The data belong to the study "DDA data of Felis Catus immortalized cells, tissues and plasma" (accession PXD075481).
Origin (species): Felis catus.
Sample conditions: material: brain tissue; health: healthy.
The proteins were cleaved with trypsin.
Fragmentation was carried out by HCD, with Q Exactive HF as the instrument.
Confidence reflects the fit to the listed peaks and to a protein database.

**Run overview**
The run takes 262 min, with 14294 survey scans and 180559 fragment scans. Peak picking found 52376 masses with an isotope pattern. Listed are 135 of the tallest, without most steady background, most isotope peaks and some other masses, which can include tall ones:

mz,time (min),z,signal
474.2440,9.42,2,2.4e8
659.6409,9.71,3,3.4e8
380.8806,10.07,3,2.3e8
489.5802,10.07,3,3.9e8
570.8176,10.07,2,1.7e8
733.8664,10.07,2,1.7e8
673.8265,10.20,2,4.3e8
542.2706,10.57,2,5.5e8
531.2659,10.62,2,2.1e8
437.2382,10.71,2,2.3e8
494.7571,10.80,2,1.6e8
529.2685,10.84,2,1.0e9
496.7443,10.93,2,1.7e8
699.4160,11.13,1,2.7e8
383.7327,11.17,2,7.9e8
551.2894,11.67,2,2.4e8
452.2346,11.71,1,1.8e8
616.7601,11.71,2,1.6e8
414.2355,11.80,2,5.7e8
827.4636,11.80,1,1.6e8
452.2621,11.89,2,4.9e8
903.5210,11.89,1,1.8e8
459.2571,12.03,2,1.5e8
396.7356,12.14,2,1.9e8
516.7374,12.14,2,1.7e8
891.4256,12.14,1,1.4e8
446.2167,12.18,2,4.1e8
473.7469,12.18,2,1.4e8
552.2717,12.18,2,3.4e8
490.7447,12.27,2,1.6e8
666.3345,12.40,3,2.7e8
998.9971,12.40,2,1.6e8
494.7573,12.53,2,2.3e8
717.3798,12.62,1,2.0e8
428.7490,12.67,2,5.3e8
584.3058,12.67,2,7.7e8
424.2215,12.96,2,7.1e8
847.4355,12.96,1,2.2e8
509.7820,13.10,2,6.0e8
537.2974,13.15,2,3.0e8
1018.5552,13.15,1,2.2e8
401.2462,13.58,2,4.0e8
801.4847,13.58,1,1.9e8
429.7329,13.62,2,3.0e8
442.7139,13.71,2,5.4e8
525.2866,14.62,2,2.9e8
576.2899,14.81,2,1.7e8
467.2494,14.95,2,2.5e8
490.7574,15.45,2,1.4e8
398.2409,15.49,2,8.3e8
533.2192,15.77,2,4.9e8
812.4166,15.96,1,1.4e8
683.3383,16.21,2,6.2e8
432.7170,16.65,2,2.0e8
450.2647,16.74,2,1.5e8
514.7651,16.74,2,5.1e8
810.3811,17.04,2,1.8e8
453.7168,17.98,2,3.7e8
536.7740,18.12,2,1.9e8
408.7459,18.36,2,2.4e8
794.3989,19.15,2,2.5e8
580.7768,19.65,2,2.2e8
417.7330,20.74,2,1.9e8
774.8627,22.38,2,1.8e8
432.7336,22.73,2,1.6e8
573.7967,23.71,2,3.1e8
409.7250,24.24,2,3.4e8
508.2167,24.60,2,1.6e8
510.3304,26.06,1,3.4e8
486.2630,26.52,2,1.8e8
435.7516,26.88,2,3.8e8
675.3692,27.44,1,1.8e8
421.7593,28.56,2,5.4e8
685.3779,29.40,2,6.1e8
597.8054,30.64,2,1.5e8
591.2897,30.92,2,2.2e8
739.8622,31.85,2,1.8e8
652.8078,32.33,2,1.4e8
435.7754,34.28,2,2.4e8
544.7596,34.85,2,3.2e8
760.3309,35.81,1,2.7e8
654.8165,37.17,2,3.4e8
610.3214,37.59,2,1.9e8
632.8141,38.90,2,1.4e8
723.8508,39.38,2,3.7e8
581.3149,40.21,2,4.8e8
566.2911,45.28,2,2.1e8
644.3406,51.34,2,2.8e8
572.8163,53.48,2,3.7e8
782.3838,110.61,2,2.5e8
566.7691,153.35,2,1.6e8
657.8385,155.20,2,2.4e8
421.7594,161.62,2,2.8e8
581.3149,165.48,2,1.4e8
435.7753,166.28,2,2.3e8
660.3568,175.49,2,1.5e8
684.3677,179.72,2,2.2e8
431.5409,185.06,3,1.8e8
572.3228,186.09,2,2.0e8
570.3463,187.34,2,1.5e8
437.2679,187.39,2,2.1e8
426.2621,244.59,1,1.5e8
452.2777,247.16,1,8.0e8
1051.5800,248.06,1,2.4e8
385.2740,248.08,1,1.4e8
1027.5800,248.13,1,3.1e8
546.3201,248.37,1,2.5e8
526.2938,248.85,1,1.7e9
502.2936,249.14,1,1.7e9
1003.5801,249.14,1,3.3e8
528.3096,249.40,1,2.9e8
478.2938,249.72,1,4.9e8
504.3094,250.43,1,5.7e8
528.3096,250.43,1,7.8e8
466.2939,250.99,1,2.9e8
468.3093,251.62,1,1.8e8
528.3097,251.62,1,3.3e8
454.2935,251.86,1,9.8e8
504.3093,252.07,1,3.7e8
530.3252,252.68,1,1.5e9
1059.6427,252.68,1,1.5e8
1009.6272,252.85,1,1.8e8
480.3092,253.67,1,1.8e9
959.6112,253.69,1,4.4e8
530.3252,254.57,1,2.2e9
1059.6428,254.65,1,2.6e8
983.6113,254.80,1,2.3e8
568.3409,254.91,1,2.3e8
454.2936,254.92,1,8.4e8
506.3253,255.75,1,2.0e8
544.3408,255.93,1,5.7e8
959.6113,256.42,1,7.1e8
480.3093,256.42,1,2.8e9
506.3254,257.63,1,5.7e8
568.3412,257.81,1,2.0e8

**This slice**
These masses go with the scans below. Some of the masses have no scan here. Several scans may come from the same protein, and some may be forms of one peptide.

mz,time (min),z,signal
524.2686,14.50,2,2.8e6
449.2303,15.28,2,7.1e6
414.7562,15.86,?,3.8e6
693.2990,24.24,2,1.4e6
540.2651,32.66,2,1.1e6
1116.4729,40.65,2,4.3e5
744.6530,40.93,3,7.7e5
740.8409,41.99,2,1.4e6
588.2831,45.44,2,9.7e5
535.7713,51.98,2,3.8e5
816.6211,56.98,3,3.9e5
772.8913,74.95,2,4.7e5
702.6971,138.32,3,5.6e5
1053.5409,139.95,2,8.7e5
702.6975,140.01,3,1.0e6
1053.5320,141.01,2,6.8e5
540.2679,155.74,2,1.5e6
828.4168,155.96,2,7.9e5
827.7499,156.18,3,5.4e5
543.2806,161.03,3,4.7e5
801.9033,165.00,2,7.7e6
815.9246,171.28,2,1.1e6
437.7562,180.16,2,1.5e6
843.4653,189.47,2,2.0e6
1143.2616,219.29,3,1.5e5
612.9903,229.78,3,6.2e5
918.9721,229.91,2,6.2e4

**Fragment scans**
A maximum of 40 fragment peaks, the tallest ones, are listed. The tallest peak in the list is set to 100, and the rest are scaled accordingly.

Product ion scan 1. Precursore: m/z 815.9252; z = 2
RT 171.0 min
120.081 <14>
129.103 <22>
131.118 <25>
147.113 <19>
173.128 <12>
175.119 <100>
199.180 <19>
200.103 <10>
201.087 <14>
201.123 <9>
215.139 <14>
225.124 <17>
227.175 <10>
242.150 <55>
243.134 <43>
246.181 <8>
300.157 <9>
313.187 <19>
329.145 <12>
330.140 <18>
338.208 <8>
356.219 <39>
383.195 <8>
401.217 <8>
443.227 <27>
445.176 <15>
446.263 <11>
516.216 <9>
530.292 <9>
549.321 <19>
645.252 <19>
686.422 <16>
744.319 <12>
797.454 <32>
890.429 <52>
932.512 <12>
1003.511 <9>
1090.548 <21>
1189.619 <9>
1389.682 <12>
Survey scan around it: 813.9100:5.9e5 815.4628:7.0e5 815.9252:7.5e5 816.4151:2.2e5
Peak labels: 129.103: y1-18, 147.113: y1, 225.124: b2-17, 242.150: b2, 246.181: y2, 300.157: internal-AEV, 313.187: b3, 329.145: internal-QAE, 445.176: internal-PSME, 446.263: y4, 516.216: internal-PSMEA, 645.252: internal-PSMEAE, 890.429: y8, 1003.511: y9, 1090.548: y10, 1189.619: y11, 1389.682: y13
Rank 1: IQAEVSLPSMEAEVK (99%)
Protein: PDZ domain-containing protein (ALPK3, A0ABI7XKR1)

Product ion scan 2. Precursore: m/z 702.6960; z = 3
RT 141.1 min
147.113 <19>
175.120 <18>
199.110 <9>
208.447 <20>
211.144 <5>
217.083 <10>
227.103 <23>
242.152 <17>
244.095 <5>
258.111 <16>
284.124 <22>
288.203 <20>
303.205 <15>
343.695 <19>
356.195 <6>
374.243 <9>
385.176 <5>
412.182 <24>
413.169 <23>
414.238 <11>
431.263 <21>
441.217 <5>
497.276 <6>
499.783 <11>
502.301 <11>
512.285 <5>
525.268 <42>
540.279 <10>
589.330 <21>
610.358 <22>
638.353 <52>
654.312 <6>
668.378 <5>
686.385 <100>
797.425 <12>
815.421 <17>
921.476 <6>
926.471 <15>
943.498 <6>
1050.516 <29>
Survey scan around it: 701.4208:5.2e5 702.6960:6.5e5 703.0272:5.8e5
Peak labels: 147.113: y1, 199.110: internal-PE-28, 211.144: b2, 227.103: internal-PE, 242.152: internal-QI, 258.111: internal-QE, 284.124: internal-PEG, 303.205: y3, 343.695: y8^2+, 374.243: y4, 385.176: internal-EPSA, 412.182: internal-PEGQ, 413.169: internal-PEGE, 414.238: y5-17, 431.263: y5, 497.276: a5, 502.301: y6, 525.268: b5, 589.330: y7, 610.358: a6, 638.353: b6, 654.312: internal-PEGELQ, 668.378: y8-18, 686.385: y8, 797.425: y9-18, 815.421: y9, 921.476: b9, 926.471: y10-17, 943.498: y10, 1050.516: b10
Rank 1: LPEGQIPEGELQEPSAGAGVK (99%)
Protein: PDZ domain-containing protein (ALPK3, A0ABI7XKR1)

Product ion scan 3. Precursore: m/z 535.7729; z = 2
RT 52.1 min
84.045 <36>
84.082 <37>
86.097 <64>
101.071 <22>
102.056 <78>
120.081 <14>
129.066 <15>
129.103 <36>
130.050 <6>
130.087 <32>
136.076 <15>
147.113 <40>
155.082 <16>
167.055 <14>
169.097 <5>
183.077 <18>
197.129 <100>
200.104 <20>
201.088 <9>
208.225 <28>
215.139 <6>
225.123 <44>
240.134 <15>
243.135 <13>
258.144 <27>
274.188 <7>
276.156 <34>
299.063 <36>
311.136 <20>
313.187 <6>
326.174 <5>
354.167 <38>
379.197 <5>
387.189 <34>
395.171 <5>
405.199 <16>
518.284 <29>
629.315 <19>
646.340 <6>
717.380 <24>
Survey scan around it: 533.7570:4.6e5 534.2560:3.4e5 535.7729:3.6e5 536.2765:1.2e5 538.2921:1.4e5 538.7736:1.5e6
Peak labels: 84.045: a1, 84.082: immonium K-17, 86.097: immonium L/I, 101.071: immonium Q, 102.056: immonium E, 129.103: y1-18, 130.087: y1-17, 147.113: y1, 183.077: internal-EA-18, 197.129: a2, 200.104: internal-AQ, 201.088: internal-EA, 215.139: internal-LE-28, 225.123: b2, 243.135: internal-LE, 258.144: y2-18, 276.156: y2, 313.187: internal-AQL, 326.174: a3, 354.167: b3, 387.189: y3-18, 405.199: y3, 518.284: y4, 629.315: y5-17, 646.340: y5, 717.380: y6
Rank 1: (pyro)-QLEAQLEEK (99%)
Protein: PTPRF interacting protein alpha 3 (PPFIA3, A0ABI7YA56)

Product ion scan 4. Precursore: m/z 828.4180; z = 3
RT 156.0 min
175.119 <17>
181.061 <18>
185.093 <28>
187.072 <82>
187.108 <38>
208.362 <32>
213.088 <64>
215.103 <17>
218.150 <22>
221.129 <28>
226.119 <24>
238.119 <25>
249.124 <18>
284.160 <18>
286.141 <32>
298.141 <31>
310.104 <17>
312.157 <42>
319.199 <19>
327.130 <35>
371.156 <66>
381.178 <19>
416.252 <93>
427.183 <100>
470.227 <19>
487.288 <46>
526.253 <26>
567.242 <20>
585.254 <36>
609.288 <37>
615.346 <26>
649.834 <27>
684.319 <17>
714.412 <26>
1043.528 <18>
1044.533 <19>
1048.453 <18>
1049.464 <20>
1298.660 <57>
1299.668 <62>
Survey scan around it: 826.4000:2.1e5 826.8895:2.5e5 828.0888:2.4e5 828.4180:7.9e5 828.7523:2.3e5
Peak labels: 187.072: b2, 218.150: y2, 286.141: b3, 312.157: internal-PDV, 319.199: y3, 371.156: internal-SAPD, 416.252: y4, 427.183: internal-PDVD, 470.227: internal-PSADV, 487.288: y5, 526.253: internal-PDVDV, 585.254: internal-PSADVD, 615.346: y6, 649.834: y13^2+, 714.412: y7, 1298.660: y13, 1299.668: y13 iso1
Rank 1: GEVSAPDVDVTLPSADVDVQAPTAK selected as M+2 (90%)
Protein: PDZ domain-containing protein (ALPK3, A0ABI7XKR1)

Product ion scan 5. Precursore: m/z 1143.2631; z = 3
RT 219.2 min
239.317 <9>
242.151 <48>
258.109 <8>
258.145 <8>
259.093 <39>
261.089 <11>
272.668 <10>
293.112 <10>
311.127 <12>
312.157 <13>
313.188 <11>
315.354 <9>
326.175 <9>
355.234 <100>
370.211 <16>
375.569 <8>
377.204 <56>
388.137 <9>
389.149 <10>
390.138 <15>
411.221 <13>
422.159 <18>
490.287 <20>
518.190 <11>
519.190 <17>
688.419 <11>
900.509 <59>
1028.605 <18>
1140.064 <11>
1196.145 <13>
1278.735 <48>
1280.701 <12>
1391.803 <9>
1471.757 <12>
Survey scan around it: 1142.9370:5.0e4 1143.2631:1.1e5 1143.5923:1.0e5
Peak labels: nothing assigned
Rank 1: unassigned

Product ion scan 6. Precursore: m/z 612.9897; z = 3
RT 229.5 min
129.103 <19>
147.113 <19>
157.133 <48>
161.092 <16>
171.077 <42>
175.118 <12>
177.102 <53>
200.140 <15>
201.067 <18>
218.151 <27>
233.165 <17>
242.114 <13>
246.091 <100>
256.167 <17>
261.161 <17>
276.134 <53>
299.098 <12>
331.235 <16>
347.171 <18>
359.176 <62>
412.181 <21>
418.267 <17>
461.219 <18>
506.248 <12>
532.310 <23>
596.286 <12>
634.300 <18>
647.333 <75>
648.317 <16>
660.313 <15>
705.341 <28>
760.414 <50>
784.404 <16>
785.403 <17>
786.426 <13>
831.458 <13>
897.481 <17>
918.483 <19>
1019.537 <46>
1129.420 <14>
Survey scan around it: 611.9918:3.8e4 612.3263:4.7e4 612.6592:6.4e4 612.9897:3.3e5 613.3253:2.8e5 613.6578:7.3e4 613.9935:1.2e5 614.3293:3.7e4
Peak labels: 129.103: y1-18, 147.113: y1, 200.140: y2-18, 218.151: y2, 233.165: internal-LF-28, 246.091: b2, 261.161: internal-LF, 276.134: internal-FQ, 331.235: y3, 347.171: internal-FQA, 359.176: b3, 418.267: y4, 506.248: b4, 532.310: y5, 634.300: b5, 647.333: y6, 705.341: b6, 760.414: y7, 831.458: y8, 918.483: y9, 1019.537: y10
Rank 1: MNLFQAITSALDNSLAK (99%)
Protein: 3-methyl-2-oxobutanoate dehydrogenase (2-methylpropanoyl-transferring) (BCKDHB, A0ABI7XGS7)

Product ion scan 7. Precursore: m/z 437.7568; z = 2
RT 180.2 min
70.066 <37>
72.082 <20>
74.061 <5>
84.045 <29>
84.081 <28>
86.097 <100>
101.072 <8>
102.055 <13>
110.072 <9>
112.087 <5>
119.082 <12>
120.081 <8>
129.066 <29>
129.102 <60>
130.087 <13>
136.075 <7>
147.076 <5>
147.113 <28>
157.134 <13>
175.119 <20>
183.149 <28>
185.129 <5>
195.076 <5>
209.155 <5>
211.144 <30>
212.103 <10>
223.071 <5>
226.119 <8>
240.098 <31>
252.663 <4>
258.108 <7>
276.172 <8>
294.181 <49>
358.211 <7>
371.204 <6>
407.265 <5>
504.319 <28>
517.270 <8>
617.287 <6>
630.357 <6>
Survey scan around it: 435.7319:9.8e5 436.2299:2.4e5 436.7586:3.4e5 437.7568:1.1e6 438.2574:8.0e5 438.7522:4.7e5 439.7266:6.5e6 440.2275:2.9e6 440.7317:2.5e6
Peak labels: 70.066: immonium P, 84.045: immonium E-18, 84.081: immonium K-17, 86.097: immonium L/I, 101.072: immonium Q, 102.055: a1, 120.081: immonium F, 129.102: y1-18, 130.087: y1-17, 147.113: y1, 183.149: internal-LP-28, 211.144: internal-LP, 240.098: b2-18, 252.663: y4^2+, 258.108: b2, 276.172: y2-18, 294.181: y2, 358.211: internal-PIF, 407.265: y3, 504.319: y4
Rank 1: EQLPIFK (85%)
Protein: Transcription factor A, mitochondrial (TFAM, A0ABI7ZCS7)

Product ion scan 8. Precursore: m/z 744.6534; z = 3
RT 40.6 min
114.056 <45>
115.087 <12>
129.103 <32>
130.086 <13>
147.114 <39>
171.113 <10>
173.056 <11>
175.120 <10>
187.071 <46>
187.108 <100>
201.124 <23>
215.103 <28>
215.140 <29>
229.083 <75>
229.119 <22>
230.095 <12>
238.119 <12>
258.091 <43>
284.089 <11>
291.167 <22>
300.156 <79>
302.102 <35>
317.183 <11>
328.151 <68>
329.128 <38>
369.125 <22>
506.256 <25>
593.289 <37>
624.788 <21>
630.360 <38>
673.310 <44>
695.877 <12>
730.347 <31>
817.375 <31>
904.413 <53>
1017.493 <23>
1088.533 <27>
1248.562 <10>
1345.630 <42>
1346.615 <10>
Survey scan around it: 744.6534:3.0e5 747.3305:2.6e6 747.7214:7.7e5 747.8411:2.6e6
Peak labels: 114.056: b1, 129.103: y1-18, 130.086: y1-17, 147.114: y1, 173.056: internal-DG, 187.071: internal-GE, 187.108: internal-DV-28, 201.124: internal-LS, 215.103: internal-DV, 229.083: b2, 229.119: internal-VE, 230.095: internal-PC(cam)-28, 258.091: internal-PC(cam), 291.167: y3, 300.156: a3, 328.151: b3, 329.128: internal-PC(cam)A, 506.256: y6, 593.289: y7, 624.788: y13^2+, 673.310: y14^2+, 730.347: y8, 817.375: y9, 904.413: y10, 1017.493: y11, 1088.533: y12, 1248.562: y13, 1345.630: y14
Rank 1: (ac)-ADVEDGEEPC(cam)ALSSHSGSAGSK (99%)
Protein: RING-box protein 2 (RNF7, A0ABI7XLI7)

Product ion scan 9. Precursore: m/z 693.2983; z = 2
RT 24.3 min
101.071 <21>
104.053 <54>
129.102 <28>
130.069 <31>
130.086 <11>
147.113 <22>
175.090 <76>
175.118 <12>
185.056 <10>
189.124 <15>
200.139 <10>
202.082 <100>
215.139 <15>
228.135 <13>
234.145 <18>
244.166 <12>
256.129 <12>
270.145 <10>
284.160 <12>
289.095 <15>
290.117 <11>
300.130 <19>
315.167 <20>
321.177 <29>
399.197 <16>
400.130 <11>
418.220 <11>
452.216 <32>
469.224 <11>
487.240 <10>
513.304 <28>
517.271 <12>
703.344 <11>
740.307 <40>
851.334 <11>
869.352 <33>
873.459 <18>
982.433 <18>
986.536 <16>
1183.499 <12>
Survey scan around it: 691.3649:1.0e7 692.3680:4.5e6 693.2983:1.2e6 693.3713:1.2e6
Peak labels: 101.071: immonium Q, 104.053: immonium M, 129.102: y1-18, 130.086: y1-17, 147.113: y1, 175.090: a2, 200.139: internal-NL-28, 202.082: internal-SN, 228.135: internal-NL, 234.145: y2, 289.095: internal-C(cam)Q, 290.117: b3, 315.167: internal-SNL, 321.177: y3, 452.216: y4, 740.307: y6, 851.334: y7-18, 869.352: y7, 982.433: y8, 1183.499: y10
Rank 1: MASNLEC(cam)QMSSK (99%)
Protein: KIAA1549 like (KIAA1549L, A0ABI7YYQ7)

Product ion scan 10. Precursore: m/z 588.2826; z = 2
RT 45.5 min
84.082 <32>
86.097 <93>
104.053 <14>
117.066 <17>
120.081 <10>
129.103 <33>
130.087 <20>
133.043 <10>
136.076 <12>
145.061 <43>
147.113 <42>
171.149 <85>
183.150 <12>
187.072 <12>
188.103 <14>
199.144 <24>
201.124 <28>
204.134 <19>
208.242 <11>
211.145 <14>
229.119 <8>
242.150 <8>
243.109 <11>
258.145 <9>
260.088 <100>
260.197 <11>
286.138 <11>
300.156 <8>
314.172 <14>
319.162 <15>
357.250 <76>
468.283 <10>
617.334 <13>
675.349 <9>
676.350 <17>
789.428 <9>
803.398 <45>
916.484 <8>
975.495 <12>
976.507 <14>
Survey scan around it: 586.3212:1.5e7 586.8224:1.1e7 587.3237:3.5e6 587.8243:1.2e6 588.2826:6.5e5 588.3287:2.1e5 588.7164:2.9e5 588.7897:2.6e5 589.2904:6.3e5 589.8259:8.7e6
Peak labels: 84.082: immonium K-17, 86.097: immonium L/I, 104.053: immonium M, 117.066: a2, 129.103: y1-18, 130.087: y1-17, 145.061: b2, 147.113: y1, 183.150: internal-PL-28, 187.072: internal-GE, 201.124: internal-DL-28, 211.145: internal-PL, 229.119: internal-DL, 260.088: b3, 260.197: y2, 286.138: internal-GDL, 300.156: internal-LGE, 357.250: y3, 468.283: y4-18, 617.334: y5, 803.398: y7, 916.484: y8
Rank 1: SGDLGEMEPLK (99%)
Protein: Catenin delta 1 (CTNND1, A0ABI8A0H2)

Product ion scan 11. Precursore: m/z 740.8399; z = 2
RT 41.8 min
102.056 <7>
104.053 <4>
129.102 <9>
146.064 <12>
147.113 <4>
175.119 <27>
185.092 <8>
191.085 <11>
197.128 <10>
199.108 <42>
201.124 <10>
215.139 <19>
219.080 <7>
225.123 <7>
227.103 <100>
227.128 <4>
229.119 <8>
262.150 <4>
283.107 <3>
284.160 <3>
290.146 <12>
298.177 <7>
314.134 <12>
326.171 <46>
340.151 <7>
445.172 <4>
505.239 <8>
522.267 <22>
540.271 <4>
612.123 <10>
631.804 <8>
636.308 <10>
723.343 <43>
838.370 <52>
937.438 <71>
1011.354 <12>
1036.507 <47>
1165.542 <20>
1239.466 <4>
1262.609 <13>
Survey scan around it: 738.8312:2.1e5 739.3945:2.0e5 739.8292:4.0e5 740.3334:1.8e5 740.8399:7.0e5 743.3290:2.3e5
Peak labels: 102.056: immonium E, 104.053: immonium M, 175.119: y1, 185.092: internal-SP, 191.085: a2, 199.108: internal-PE-28, 201.124: internal-EV-28, 219.080: b2, 227.103: internal-PE, 229.119: internal-EV, 262.150: y2, 314.134: internal-SPE, 326.171: internal-PEV, 445.172: b4, 505.239: y4-17, 522.267: y4, 540.271: internal-PEVVD, 631.804: y11^2+, 636.308: y5, 723.343: y6, 838.370: y7, 937.438: y8, 1036.507: y9, 1165.542: y10, 1262.609: y11
Rank 1: MSPEVVDSNPYSR (99%)
Protein: Ubiquitin-like modifier-activating enzyme 5 (UBA5, A0ABI8A4M2)

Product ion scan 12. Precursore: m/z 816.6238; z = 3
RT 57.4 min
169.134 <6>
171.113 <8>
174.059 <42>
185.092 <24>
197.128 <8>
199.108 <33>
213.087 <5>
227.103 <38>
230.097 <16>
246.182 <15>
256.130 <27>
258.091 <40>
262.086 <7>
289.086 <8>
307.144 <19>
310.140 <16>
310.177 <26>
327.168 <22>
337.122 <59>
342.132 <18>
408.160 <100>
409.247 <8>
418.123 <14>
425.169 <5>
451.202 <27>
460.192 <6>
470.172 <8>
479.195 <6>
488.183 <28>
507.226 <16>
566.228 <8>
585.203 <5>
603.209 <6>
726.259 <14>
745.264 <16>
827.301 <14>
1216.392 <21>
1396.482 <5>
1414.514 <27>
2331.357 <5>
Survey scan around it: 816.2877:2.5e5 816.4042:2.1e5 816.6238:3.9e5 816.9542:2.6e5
Peak labels: nothing assigned
Rank 1: no confident match

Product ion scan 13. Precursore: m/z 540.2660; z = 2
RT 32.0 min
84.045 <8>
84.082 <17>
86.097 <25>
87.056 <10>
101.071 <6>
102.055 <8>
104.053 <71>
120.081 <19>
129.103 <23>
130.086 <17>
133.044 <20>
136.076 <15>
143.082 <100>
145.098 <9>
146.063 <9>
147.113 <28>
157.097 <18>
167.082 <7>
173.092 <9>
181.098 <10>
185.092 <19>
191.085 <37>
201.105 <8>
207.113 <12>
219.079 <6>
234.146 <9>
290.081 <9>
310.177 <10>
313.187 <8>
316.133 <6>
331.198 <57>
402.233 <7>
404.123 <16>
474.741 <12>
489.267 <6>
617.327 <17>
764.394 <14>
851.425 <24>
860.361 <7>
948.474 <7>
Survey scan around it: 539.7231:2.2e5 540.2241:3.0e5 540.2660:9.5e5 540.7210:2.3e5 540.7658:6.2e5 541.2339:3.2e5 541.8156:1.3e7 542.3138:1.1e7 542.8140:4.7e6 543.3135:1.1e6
Peak labels: 84.082: immonium K-17, 104.053: immonium M, 120.081: immonium F, 129.103: y1-18, 130.086: y1-17, 147.113: y1, 157.097: internal-PS-28, 167.082: internal-PS-18, 185.092: internal-PS, 201.105: a2, 234.146: y2, 313.187: y3-18, 316.133: b3, 331.198: y3, 402.233: y4, 474.741: y10^2+, 489.267: y5, 617.327: y7, 764.394: y8, 851.425: y9, 948.474: y10
Rank 1: MPSFGASAPSK (99%)
Protein: PDZ domain-containing protein (ALPK3, A0ABI7XKR1)

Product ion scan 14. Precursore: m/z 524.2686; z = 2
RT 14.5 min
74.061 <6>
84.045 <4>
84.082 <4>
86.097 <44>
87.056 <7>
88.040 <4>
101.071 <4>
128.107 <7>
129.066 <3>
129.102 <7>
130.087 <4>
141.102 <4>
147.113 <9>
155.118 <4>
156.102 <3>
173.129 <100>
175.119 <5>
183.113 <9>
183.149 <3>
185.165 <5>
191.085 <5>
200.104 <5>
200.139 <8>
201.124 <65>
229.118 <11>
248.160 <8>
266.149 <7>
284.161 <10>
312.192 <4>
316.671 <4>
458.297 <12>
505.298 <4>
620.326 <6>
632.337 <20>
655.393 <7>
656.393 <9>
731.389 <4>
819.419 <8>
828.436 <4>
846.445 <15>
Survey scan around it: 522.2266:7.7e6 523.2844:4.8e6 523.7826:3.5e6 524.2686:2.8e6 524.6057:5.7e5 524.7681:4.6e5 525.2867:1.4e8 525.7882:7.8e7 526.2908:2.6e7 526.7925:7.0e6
Peak labels: 74.061: immonium T, 84.045: immonium Q-17, 84.082: immonium K-17, 86.097: immonium L/I, 88.040: a1, 101.071: immonium Q, 129.102: y1-18, 130.087: y1-17, 147.113: y1, 201.124: a2, 229.118: b2, 505.298: y5, 620.326: y6, 819.419: y8
Rank 1: DIAQDGSTIK (90%)
Protein: KIAA1549 like (KIAA1549L, A0ABI7YYQ7)

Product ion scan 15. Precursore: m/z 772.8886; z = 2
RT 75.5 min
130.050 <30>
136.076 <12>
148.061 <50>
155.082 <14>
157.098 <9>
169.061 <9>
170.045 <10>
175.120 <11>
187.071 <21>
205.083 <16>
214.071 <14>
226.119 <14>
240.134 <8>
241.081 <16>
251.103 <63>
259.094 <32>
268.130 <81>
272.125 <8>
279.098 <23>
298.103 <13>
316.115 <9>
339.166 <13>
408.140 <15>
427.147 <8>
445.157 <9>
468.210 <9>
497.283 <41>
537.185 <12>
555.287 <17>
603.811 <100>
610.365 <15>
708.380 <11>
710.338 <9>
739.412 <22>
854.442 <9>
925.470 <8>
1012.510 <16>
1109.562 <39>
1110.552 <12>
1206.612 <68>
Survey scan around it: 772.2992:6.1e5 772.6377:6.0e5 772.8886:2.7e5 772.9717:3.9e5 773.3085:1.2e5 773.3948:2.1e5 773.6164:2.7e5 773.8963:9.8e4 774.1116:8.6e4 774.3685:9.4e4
Peak labels: 155.082: internal-GP, 175.120: y1, 187.071: internal-AD, 226.119: internal-GPA, 240.134: a3, 268.130: b3, 298.103: internal-ADE-18, 316.115: internal-ADE, 339.166: b4, 468.210: internal-PPSAD, 497.283: y5, 555.287: y11^2+, 603.811: y12^2+, 610.365: y6, 739.412: y7, 854.442: y8, 925.470: y9, 1012.510: y10, 1109.562: y11, 1206.612: y12
Rank 1: (ac)-AGPAPPSADELPGPAR (99%)
Protein: G protein signaling modulator 1 (GPSM1, A0ABI8A336)

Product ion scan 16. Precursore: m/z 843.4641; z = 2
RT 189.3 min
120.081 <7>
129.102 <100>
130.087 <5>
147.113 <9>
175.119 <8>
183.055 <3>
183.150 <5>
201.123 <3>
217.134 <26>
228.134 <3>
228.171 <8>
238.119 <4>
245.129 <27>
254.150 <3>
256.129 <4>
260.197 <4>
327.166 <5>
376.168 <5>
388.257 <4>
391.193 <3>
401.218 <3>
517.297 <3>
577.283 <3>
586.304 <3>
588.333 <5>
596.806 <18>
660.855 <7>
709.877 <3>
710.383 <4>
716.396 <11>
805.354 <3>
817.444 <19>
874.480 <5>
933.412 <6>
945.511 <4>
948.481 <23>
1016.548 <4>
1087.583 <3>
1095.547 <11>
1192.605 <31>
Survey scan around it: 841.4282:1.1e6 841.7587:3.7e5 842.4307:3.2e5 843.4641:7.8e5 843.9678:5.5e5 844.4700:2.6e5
Peak labels: 120.081: immonium F, 175.119: y1, 586.304: y12-17^2+, 817.444: y7, 874.480: y8, 945.511: y9, 1016.548: y10, 1087.583: y11
Rank 1: AVPSAATAAAGPVADLFR selected as M+1 (85%)
Protein: RALBP1 associated Eps domain containing 2 (REPS2, A0ABI7W2C3)

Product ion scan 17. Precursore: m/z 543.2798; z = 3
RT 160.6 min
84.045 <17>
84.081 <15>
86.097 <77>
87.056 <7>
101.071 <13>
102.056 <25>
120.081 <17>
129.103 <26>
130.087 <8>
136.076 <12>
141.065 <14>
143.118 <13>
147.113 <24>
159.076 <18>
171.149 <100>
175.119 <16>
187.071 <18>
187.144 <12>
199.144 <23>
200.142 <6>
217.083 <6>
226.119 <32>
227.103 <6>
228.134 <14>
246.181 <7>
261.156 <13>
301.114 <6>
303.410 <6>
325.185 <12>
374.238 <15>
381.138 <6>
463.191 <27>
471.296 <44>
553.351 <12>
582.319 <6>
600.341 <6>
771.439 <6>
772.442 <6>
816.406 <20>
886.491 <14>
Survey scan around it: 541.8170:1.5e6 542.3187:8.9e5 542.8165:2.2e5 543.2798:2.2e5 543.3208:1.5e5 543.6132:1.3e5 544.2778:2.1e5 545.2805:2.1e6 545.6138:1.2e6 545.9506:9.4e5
Peak labels: 84.045: immonium E-18, 84.081: immonium K-17, 86.097: immonium L/I, 87.056: immonium N, 101.071: immonium Q, 102.056: immonium E, 129.103: y1-18, 130.087: y1-17, 147.113: y1, 159.076: a2, 187.071: b2, 246.181: y2, 301.114: b3, 325.185: internal-PQV, 374.238: y3, 471.296: y4, 582.319: y5-18, 600.341: y5, 816.406: y7
Rank 1: GENLEAVVSEEPQVK (99%)
Protein: CD99 antigen-like protein 2 (CD99L2, A0ABI7VRH6)

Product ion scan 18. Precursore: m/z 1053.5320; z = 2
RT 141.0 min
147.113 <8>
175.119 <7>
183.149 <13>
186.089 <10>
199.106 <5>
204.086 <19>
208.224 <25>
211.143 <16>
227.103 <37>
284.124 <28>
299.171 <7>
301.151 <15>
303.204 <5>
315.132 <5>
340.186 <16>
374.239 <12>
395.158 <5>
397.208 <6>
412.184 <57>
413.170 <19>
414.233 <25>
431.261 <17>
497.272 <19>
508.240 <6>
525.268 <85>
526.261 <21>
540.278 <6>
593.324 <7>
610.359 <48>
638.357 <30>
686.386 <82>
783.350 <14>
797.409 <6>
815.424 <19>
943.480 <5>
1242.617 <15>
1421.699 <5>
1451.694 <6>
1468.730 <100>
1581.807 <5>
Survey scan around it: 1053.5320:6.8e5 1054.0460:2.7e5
The same neutral mass as scan 2, in a different charge state and at about the same time. Recurring here: scan 2's b6, y1, y3, y4, y5, y8, y9 and y10.
Peak labels: 147.113: y1, 183.149: a2, 186.089: internal-GQ, 199.106: internal-PE-28, 211.143: b2, 227.103: internal-PE, 284.124: internal-PEG, 299.171: internal-GQI, 303.204: y3, 315.132: internal-EGQ, 340.186: b3, 374.239: y4, 397.208: b4, 412.184: internal-PEGQ, 414.233: y5-17, 431.261: y5, 497.272: a5, 508.240: b5-17, 525.268: b5, 610.359: a6, 638.357: b6, 686.386: y8, 797.409: y9-18, 815.424: y9, 943.480: y10, 1242.617: y13, 1451.694: y15-17, 1468.730: y15, 1581.807: y16
Rank 1: LPEGQIPEGELQEPSAGAGVK (99%)
Protein: PDZ domain-containing protein (ALPK3, A0ABI7XKR1)

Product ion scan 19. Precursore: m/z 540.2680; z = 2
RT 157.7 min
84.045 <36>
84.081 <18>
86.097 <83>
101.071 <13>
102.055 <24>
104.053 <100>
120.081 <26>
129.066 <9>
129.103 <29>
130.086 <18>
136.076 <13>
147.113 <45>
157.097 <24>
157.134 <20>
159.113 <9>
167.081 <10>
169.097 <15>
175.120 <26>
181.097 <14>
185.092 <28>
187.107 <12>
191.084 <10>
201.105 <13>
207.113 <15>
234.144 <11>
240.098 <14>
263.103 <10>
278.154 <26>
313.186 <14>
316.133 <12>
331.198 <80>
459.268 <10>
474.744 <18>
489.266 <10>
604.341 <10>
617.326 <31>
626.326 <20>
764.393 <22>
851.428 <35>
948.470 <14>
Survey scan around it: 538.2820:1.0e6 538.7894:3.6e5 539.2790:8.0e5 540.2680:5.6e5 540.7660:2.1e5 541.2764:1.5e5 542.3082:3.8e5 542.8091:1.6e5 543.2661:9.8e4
Same precursor as scan 13, but 126 min later. Shared peaks include scan 13's y1, y2, y3, y5, y7, y8, y9 and y10^2+.
Peak labels: 84.081: immonium K-17, 101.071: internal-GA-28, 104.053: immonium M, 120.081: immonium F, 129.066: internal-GA, 129.103: y1-18, 130.086: y1-17, 147.113: y1, 157.097: internal-PS-28, 167.081: internal-PS-18, 169.097: internal-AP, 185.092: internal-PS, 201.105: a2, 234.144: y2, 313.186: y3-18, 316.133: b3, 331.198: y3, 474.744: y10^2+, 489.266: y5, 617.326: y7, 764.393: y8, 851.428: y9
Rank 1: MPSFGASAPSK (99%)
Protein: PDZ domain-containing protein (ALPK3, A0ABI7XKR1)

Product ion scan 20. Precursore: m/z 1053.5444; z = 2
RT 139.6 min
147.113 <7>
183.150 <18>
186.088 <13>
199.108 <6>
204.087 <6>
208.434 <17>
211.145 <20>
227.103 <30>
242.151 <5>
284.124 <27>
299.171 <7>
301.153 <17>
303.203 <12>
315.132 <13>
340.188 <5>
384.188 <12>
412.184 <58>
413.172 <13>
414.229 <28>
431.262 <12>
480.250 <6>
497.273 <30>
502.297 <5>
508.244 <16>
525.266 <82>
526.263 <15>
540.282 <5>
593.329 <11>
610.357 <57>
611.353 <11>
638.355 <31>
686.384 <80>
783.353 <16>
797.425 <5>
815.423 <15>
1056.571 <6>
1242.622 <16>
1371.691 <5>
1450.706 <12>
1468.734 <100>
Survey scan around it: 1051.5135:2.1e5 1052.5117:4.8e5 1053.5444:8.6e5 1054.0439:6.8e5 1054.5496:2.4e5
Same neutral mass as scan 2, in a different charge state, but 2 min earlier. The peaks in common include scan 2's b5, b6, y1, y3, y5, y6, y8 and y9.
Peak labels: 147.113: y1, 183.150: a2, 186.088: internal-GQ, 199.108: internal-PE-28, 211.145: b2, 227.103: internal-PE, 242.151: internal-QI, 284.124: internal-PEG, 299.171: internal-GQI, 303.203: y3, 315.132: internal-EGQ, 340.188: b3, 384.188: internal-PSAGA, 412.184: internal-PEGQ, 414.229: y5-17, 431.262: y5, 497.273: a5, 502.297: y6, 508.244: b5-17, 525.266: b5, 610.357: a6, 638.355: b6, 686.384: y8, 797.425: y9-18, 815.423: y9, 1056.571: y11, 1242.622: y13, 1371.691: y14, 1450.706: y15-18, 1468.734: y15
Rank 1: LPEGQIPEGELQEPSAGAGVK (99%)
Protein: PDZ domain-containing protein (ALPK3, A0ABI7XKR1)

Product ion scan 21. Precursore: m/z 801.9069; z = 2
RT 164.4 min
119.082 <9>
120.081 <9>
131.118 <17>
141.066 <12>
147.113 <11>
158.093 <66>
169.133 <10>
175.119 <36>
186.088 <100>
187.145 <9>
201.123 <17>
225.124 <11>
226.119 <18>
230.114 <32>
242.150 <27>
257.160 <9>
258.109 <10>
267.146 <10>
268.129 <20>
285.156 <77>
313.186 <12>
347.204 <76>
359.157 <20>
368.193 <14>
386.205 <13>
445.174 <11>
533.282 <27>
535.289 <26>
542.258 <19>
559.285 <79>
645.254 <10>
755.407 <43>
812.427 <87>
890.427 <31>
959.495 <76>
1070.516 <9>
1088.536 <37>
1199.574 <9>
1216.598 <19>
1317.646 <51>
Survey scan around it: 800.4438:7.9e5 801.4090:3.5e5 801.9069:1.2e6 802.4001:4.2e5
Peak labels: 120.081: immonium F, 158.093: a2, 175.119: y1, 186.088: b2, 201.123: internal-VT, 230.114: internal-TQ, 257.160: a3, 258.109: internal-QE, 267.146: b3-18, 268.129: b3-17, 285.156: b3, 347.204: y3, 359.157: internal-TQE, 368.193: b4-18, 386.205: b4, 542.258: y5-17, 559.285: y5, 755.407: y7, 812.427: y8, 959.495: y9, 1088.536: y10, 1199.574: y11-17, 1216.598: y11, 1317.646: y12
Rank 1: NAVTQEFGPVPDTAR selected as M+1 (90%)
Protein: Aconitate hydratase, mitochondrial (ACO2, A0ABI8ADN6)

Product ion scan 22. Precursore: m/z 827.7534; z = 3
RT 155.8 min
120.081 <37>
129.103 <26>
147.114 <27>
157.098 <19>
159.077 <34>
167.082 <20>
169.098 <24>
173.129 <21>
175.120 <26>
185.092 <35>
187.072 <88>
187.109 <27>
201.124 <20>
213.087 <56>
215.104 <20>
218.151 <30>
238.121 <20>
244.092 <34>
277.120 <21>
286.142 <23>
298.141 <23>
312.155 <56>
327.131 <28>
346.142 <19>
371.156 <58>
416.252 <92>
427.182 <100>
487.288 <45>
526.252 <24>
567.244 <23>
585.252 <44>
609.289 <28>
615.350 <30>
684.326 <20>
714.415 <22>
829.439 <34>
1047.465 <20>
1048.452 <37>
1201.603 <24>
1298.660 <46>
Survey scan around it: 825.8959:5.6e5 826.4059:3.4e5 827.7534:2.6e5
Peak labels: 129.103: y1-18, 147.114: y1, 159.077: a2, 187.072: b2, 201.124: y2-17, 218.151: y2, 286.142: b3, 312.155: internal-PDV, 371.156: internal-SAPD, 416.252: y4, 427.182: internal-PDVD, 487.288: y5, 526.252: internal-PDVDV, 585.252: internal-PSADVD, 615.350: y6, 714.415: y7, 829.439: y8, 1201.603: y12, 1298.660: y13
Rank 1: GEVSAPDVDVTLPSADVDVQAPTAK (90%)
Protein: PDZ domain-containing protein (ALPK3, A0ABI7XKR1)

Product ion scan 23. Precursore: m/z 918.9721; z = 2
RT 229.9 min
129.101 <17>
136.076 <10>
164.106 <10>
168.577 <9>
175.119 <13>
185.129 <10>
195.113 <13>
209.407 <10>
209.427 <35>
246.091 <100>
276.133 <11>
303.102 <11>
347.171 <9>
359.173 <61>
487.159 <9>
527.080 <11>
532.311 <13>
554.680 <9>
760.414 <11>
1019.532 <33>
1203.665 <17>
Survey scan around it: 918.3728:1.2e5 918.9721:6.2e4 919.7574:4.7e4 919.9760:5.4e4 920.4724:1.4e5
The same neutral mass as scan 6, in a different charge state and at about the same time. The peaks in common include that scan's b2, b3, y5, y7 and y10.
Peak labels: 129.101: y1-18, 185.129: internal-AI, 246.091: b2, 276.133: internal-FQ, 347.171: internal-FQA, 359.173: b3, 532.311: y5, 760.414: y7, 1019.532: y10, 1203.665: y12
Rank 1: MNLFQAITSALDNSLAK (90%)
Protein: 3-methyl-2-oxobutanoate dehydrogenase (2-methylpropanoyl-transferring) (BCKDHB, A0ABI7XGS7)

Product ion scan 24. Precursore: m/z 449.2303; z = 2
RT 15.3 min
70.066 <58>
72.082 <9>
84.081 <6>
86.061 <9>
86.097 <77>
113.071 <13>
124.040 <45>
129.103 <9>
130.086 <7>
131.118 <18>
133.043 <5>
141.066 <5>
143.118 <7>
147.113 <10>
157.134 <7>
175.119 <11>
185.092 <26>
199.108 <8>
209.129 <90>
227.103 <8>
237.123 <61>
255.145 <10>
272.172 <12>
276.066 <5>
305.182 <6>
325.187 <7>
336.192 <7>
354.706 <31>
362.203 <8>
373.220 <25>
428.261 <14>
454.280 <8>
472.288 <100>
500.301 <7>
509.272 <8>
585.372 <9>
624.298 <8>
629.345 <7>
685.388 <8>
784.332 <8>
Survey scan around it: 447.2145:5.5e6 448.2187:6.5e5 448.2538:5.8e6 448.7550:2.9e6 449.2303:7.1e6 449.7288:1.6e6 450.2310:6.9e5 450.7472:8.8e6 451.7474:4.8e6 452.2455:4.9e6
Peak labels: 70.066: immonium P, 72.082: immonium V, 84.081: immonium K-17, 86.097: immonium L/I, 129.103: y1-18, 130.086: y1-17, 147.113: y1, 185.092: a2, 325.187: internal-PLN, 685.388: y6
Rank 1: DPPLNVDK (90%)
Protein: Muscle RAS oncogene homolog (MRAS, A0ABI7Y451)

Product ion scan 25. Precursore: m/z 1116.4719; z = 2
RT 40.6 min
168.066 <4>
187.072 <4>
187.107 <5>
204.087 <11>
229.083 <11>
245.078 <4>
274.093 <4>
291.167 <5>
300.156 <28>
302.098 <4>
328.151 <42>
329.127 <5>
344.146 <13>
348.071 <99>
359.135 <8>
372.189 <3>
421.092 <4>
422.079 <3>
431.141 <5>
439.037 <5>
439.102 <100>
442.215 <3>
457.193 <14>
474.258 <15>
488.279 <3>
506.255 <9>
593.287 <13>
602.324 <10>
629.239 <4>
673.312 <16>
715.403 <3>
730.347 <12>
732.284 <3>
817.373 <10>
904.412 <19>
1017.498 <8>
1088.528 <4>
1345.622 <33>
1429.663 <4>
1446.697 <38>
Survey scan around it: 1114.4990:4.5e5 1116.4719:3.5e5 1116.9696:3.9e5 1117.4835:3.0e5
Same neutral mass as scan 8, at another charge and at about the same time. The peaks in common include that scan's y7, y8, y9, y10, y11, y12, y14 and y14^2+.
Peak labels: 229.083: b2, 291.167: y3, 300.156: a3, 302.098: internal-EDG, 328.151: b3, 329.127: internal-PC(cam)A, 344.146: internal-DVE, 431.141: internal-EDGE, 442.215: internal-PC(cam)AL, 457.193: b4, 506.255: y6, 593.287: y7, 629.239: b6, 673.312: y14^2+, 730.347: y8, 817.373: y9, 904.412: y10, 1017.498: y11, 1088.528: y12, 1345.622: y14
Rank 1: (ac)-ADVEDGEEPC(cam)ALSSHSGSAGSK (99%)
Protein: RING-box protein 2 (RNF7, A0ABI7XLI7)

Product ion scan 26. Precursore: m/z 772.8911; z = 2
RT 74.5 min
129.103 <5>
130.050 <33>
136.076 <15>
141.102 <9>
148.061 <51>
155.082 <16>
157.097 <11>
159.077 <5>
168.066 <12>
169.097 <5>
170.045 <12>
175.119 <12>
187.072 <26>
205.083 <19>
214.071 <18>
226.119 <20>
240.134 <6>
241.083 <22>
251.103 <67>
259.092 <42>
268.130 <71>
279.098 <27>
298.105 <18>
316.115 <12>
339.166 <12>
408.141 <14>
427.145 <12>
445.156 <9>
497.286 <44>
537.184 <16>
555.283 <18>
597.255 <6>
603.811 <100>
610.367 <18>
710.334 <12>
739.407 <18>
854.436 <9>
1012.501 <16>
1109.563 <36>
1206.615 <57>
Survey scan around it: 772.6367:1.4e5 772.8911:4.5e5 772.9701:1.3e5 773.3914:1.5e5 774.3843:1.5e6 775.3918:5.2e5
Same precursor as scan 15. Shared peaks include that scan's y6, y7, y8, y10, y11, y11^2+, y12 and y12^2+.
Peak labels: 141.102: internal-PA-28, 155.082: internal-GP, 159.077: internal-SA, 169.097: internal-PA, 175.119: y1, 187.072: internal-AD, 226.119: internal-GPA, 240.134: a3, 268.130: b3, 298.105: internal-ADE-18, 316.115: internal-ADE, 339.166: b4, 497.286: y5, 555.283: y11^2+, 597.255: internal-PPSADE, 603.811: y12^2+, 610.367: y6, 739.407: y7, 854.436: y8, 1012.501: y10, 1109.563: y11, 1206.615: y12
Rank 1: (ac)-AGPAPPSADELPGPAR (99%)
Protein: G protein signaling modulator 1 (GPSM1, A0ABI8A336)

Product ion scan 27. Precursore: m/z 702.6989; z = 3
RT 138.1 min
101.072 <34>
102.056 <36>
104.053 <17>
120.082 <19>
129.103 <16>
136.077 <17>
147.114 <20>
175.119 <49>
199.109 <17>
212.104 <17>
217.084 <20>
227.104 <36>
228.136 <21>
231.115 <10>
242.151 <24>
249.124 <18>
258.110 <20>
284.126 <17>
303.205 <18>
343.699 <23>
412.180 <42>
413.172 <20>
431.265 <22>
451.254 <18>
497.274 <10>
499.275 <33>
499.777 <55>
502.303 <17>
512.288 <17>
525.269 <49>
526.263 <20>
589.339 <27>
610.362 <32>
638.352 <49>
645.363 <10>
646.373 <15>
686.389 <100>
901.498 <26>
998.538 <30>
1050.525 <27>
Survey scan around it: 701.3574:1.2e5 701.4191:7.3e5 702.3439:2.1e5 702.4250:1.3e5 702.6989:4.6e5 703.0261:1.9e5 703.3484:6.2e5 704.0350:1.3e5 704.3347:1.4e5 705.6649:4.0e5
Same neutral mass as scan 20, in a different charge state, but 2 min earlier. Recurring here: that scan's b5, b6, y1, y3, y5, y6 and y8.
Peak labels: 101.072: immonium Q, 102.056: immonium E, 129.103: y1-18, 147.114: y1, 228.136: internal-AGV, 284.126: internal-PEG, 303.205: y3, 343.699: y8^2+, 413.172: internal-PEGE, 431.265: y5, 497.274: a5, 502.303: y6, 525.269: b5, 589.339: y7, 610.362: a6, 638.352: b6, 686.389: y8, 1050.525: b10
Rank 1: LPEGQIPEGELQEPSAGAGVK (90%)
Protein: PDZ domain-containing protein (ALPK3, A0ABI7XKR1)

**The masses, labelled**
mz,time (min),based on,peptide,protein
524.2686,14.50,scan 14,DIAQDGSTIK,KIAA1549 like (A0ABI7YYQ7)
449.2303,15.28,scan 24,DPPLNVDK,MRAS
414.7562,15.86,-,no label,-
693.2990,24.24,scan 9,MASNLEC(cam)QMSSK,KIAA1549 like (A0ABI7YYQ7)
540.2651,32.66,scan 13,MPSFGASAPSK,ALPK3
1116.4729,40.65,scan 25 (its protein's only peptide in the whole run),(ac)-ADVEDGEEPC(cam)ALSSHSGSAGSK,RNF7 (rests on one peptide)
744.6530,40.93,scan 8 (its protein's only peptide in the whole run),(ac)-ADVEDGEEPC(cam)ALSSHSGSAGSK,RNF7 (rests on one peptide)
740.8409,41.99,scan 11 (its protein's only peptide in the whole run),MSPEVVDSNPYSR,UBA5 (rests on one peptide)
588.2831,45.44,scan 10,SGDLGEMEPLK,CTNND1
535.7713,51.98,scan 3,(pyro)-QLEAQLEEK,PPFIA3
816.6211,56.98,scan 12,no label,-
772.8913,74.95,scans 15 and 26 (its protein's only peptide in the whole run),(ac)-AGPAPPSADELPGPAR,GPSM1 (rests on one peptide)
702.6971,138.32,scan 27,LPEGQIPEGELQEPSAGAGVK,ALPK3
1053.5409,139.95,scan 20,LPEGQIPEGELQEPSAGAGVK,ALPK3
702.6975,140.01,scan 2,LPEGQIPEGELQEPSAGAGVK,ALPK3
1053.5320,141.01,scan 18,LPEGQIPEGELQEPSAGAGVK,ALPK3
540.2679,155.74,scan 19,MPSFGASAPSK,ALPK3
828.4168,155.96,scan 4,GEVSAPDVDVTLPSADVDVQAPTAK selected as M+2,ALPK3
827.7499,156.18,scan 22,GEVSAPDVDVTLPSADVDVQAPTAK,ALPK3
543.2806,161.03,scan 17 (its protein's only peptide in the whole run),GENLEAVVSEEPQVK,CD99L2 (rests on one peptide)
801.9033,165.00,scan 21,NAVTQEFGPVPDTAR selected as M+1,ACO2
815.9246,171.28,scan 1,IQAEVSLPSMEAEVK,ALPK3
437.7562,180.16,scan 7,EQLPIFK,TFAM
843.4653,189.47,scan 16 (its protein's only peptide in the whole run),AVPSAATAAAGPVADLFR selected as M+1,REPS2 (rests on one peptide)
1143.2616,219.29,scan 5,no label,-
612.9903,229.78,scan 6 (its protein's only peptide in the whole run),MNLFQAITSALDNSLAK,BCKDHB (rests on one peptide)
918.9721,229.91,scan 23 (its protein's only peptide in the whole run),MNLFQAITSALDNSLAK,BCKDHB (rests on one peptide)

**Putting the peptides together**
- Scans 1, 2, 4, 13, 18, 19, 20, 22 and 27: 4 peptides of PDZ domain-containing protein (ALPK3, A0ABI7XKR1). These scans cover residues 832-846, 984-994, 1388-1408 and 1459-1483 of its 6246 residues.
- Scans 9 and 14: 2 peptides of KIAA1549 like (KIAA1549L, A0ABI7YYQ7). These scans cover residues 905-916 and 1360-1369 of its 1940 residues.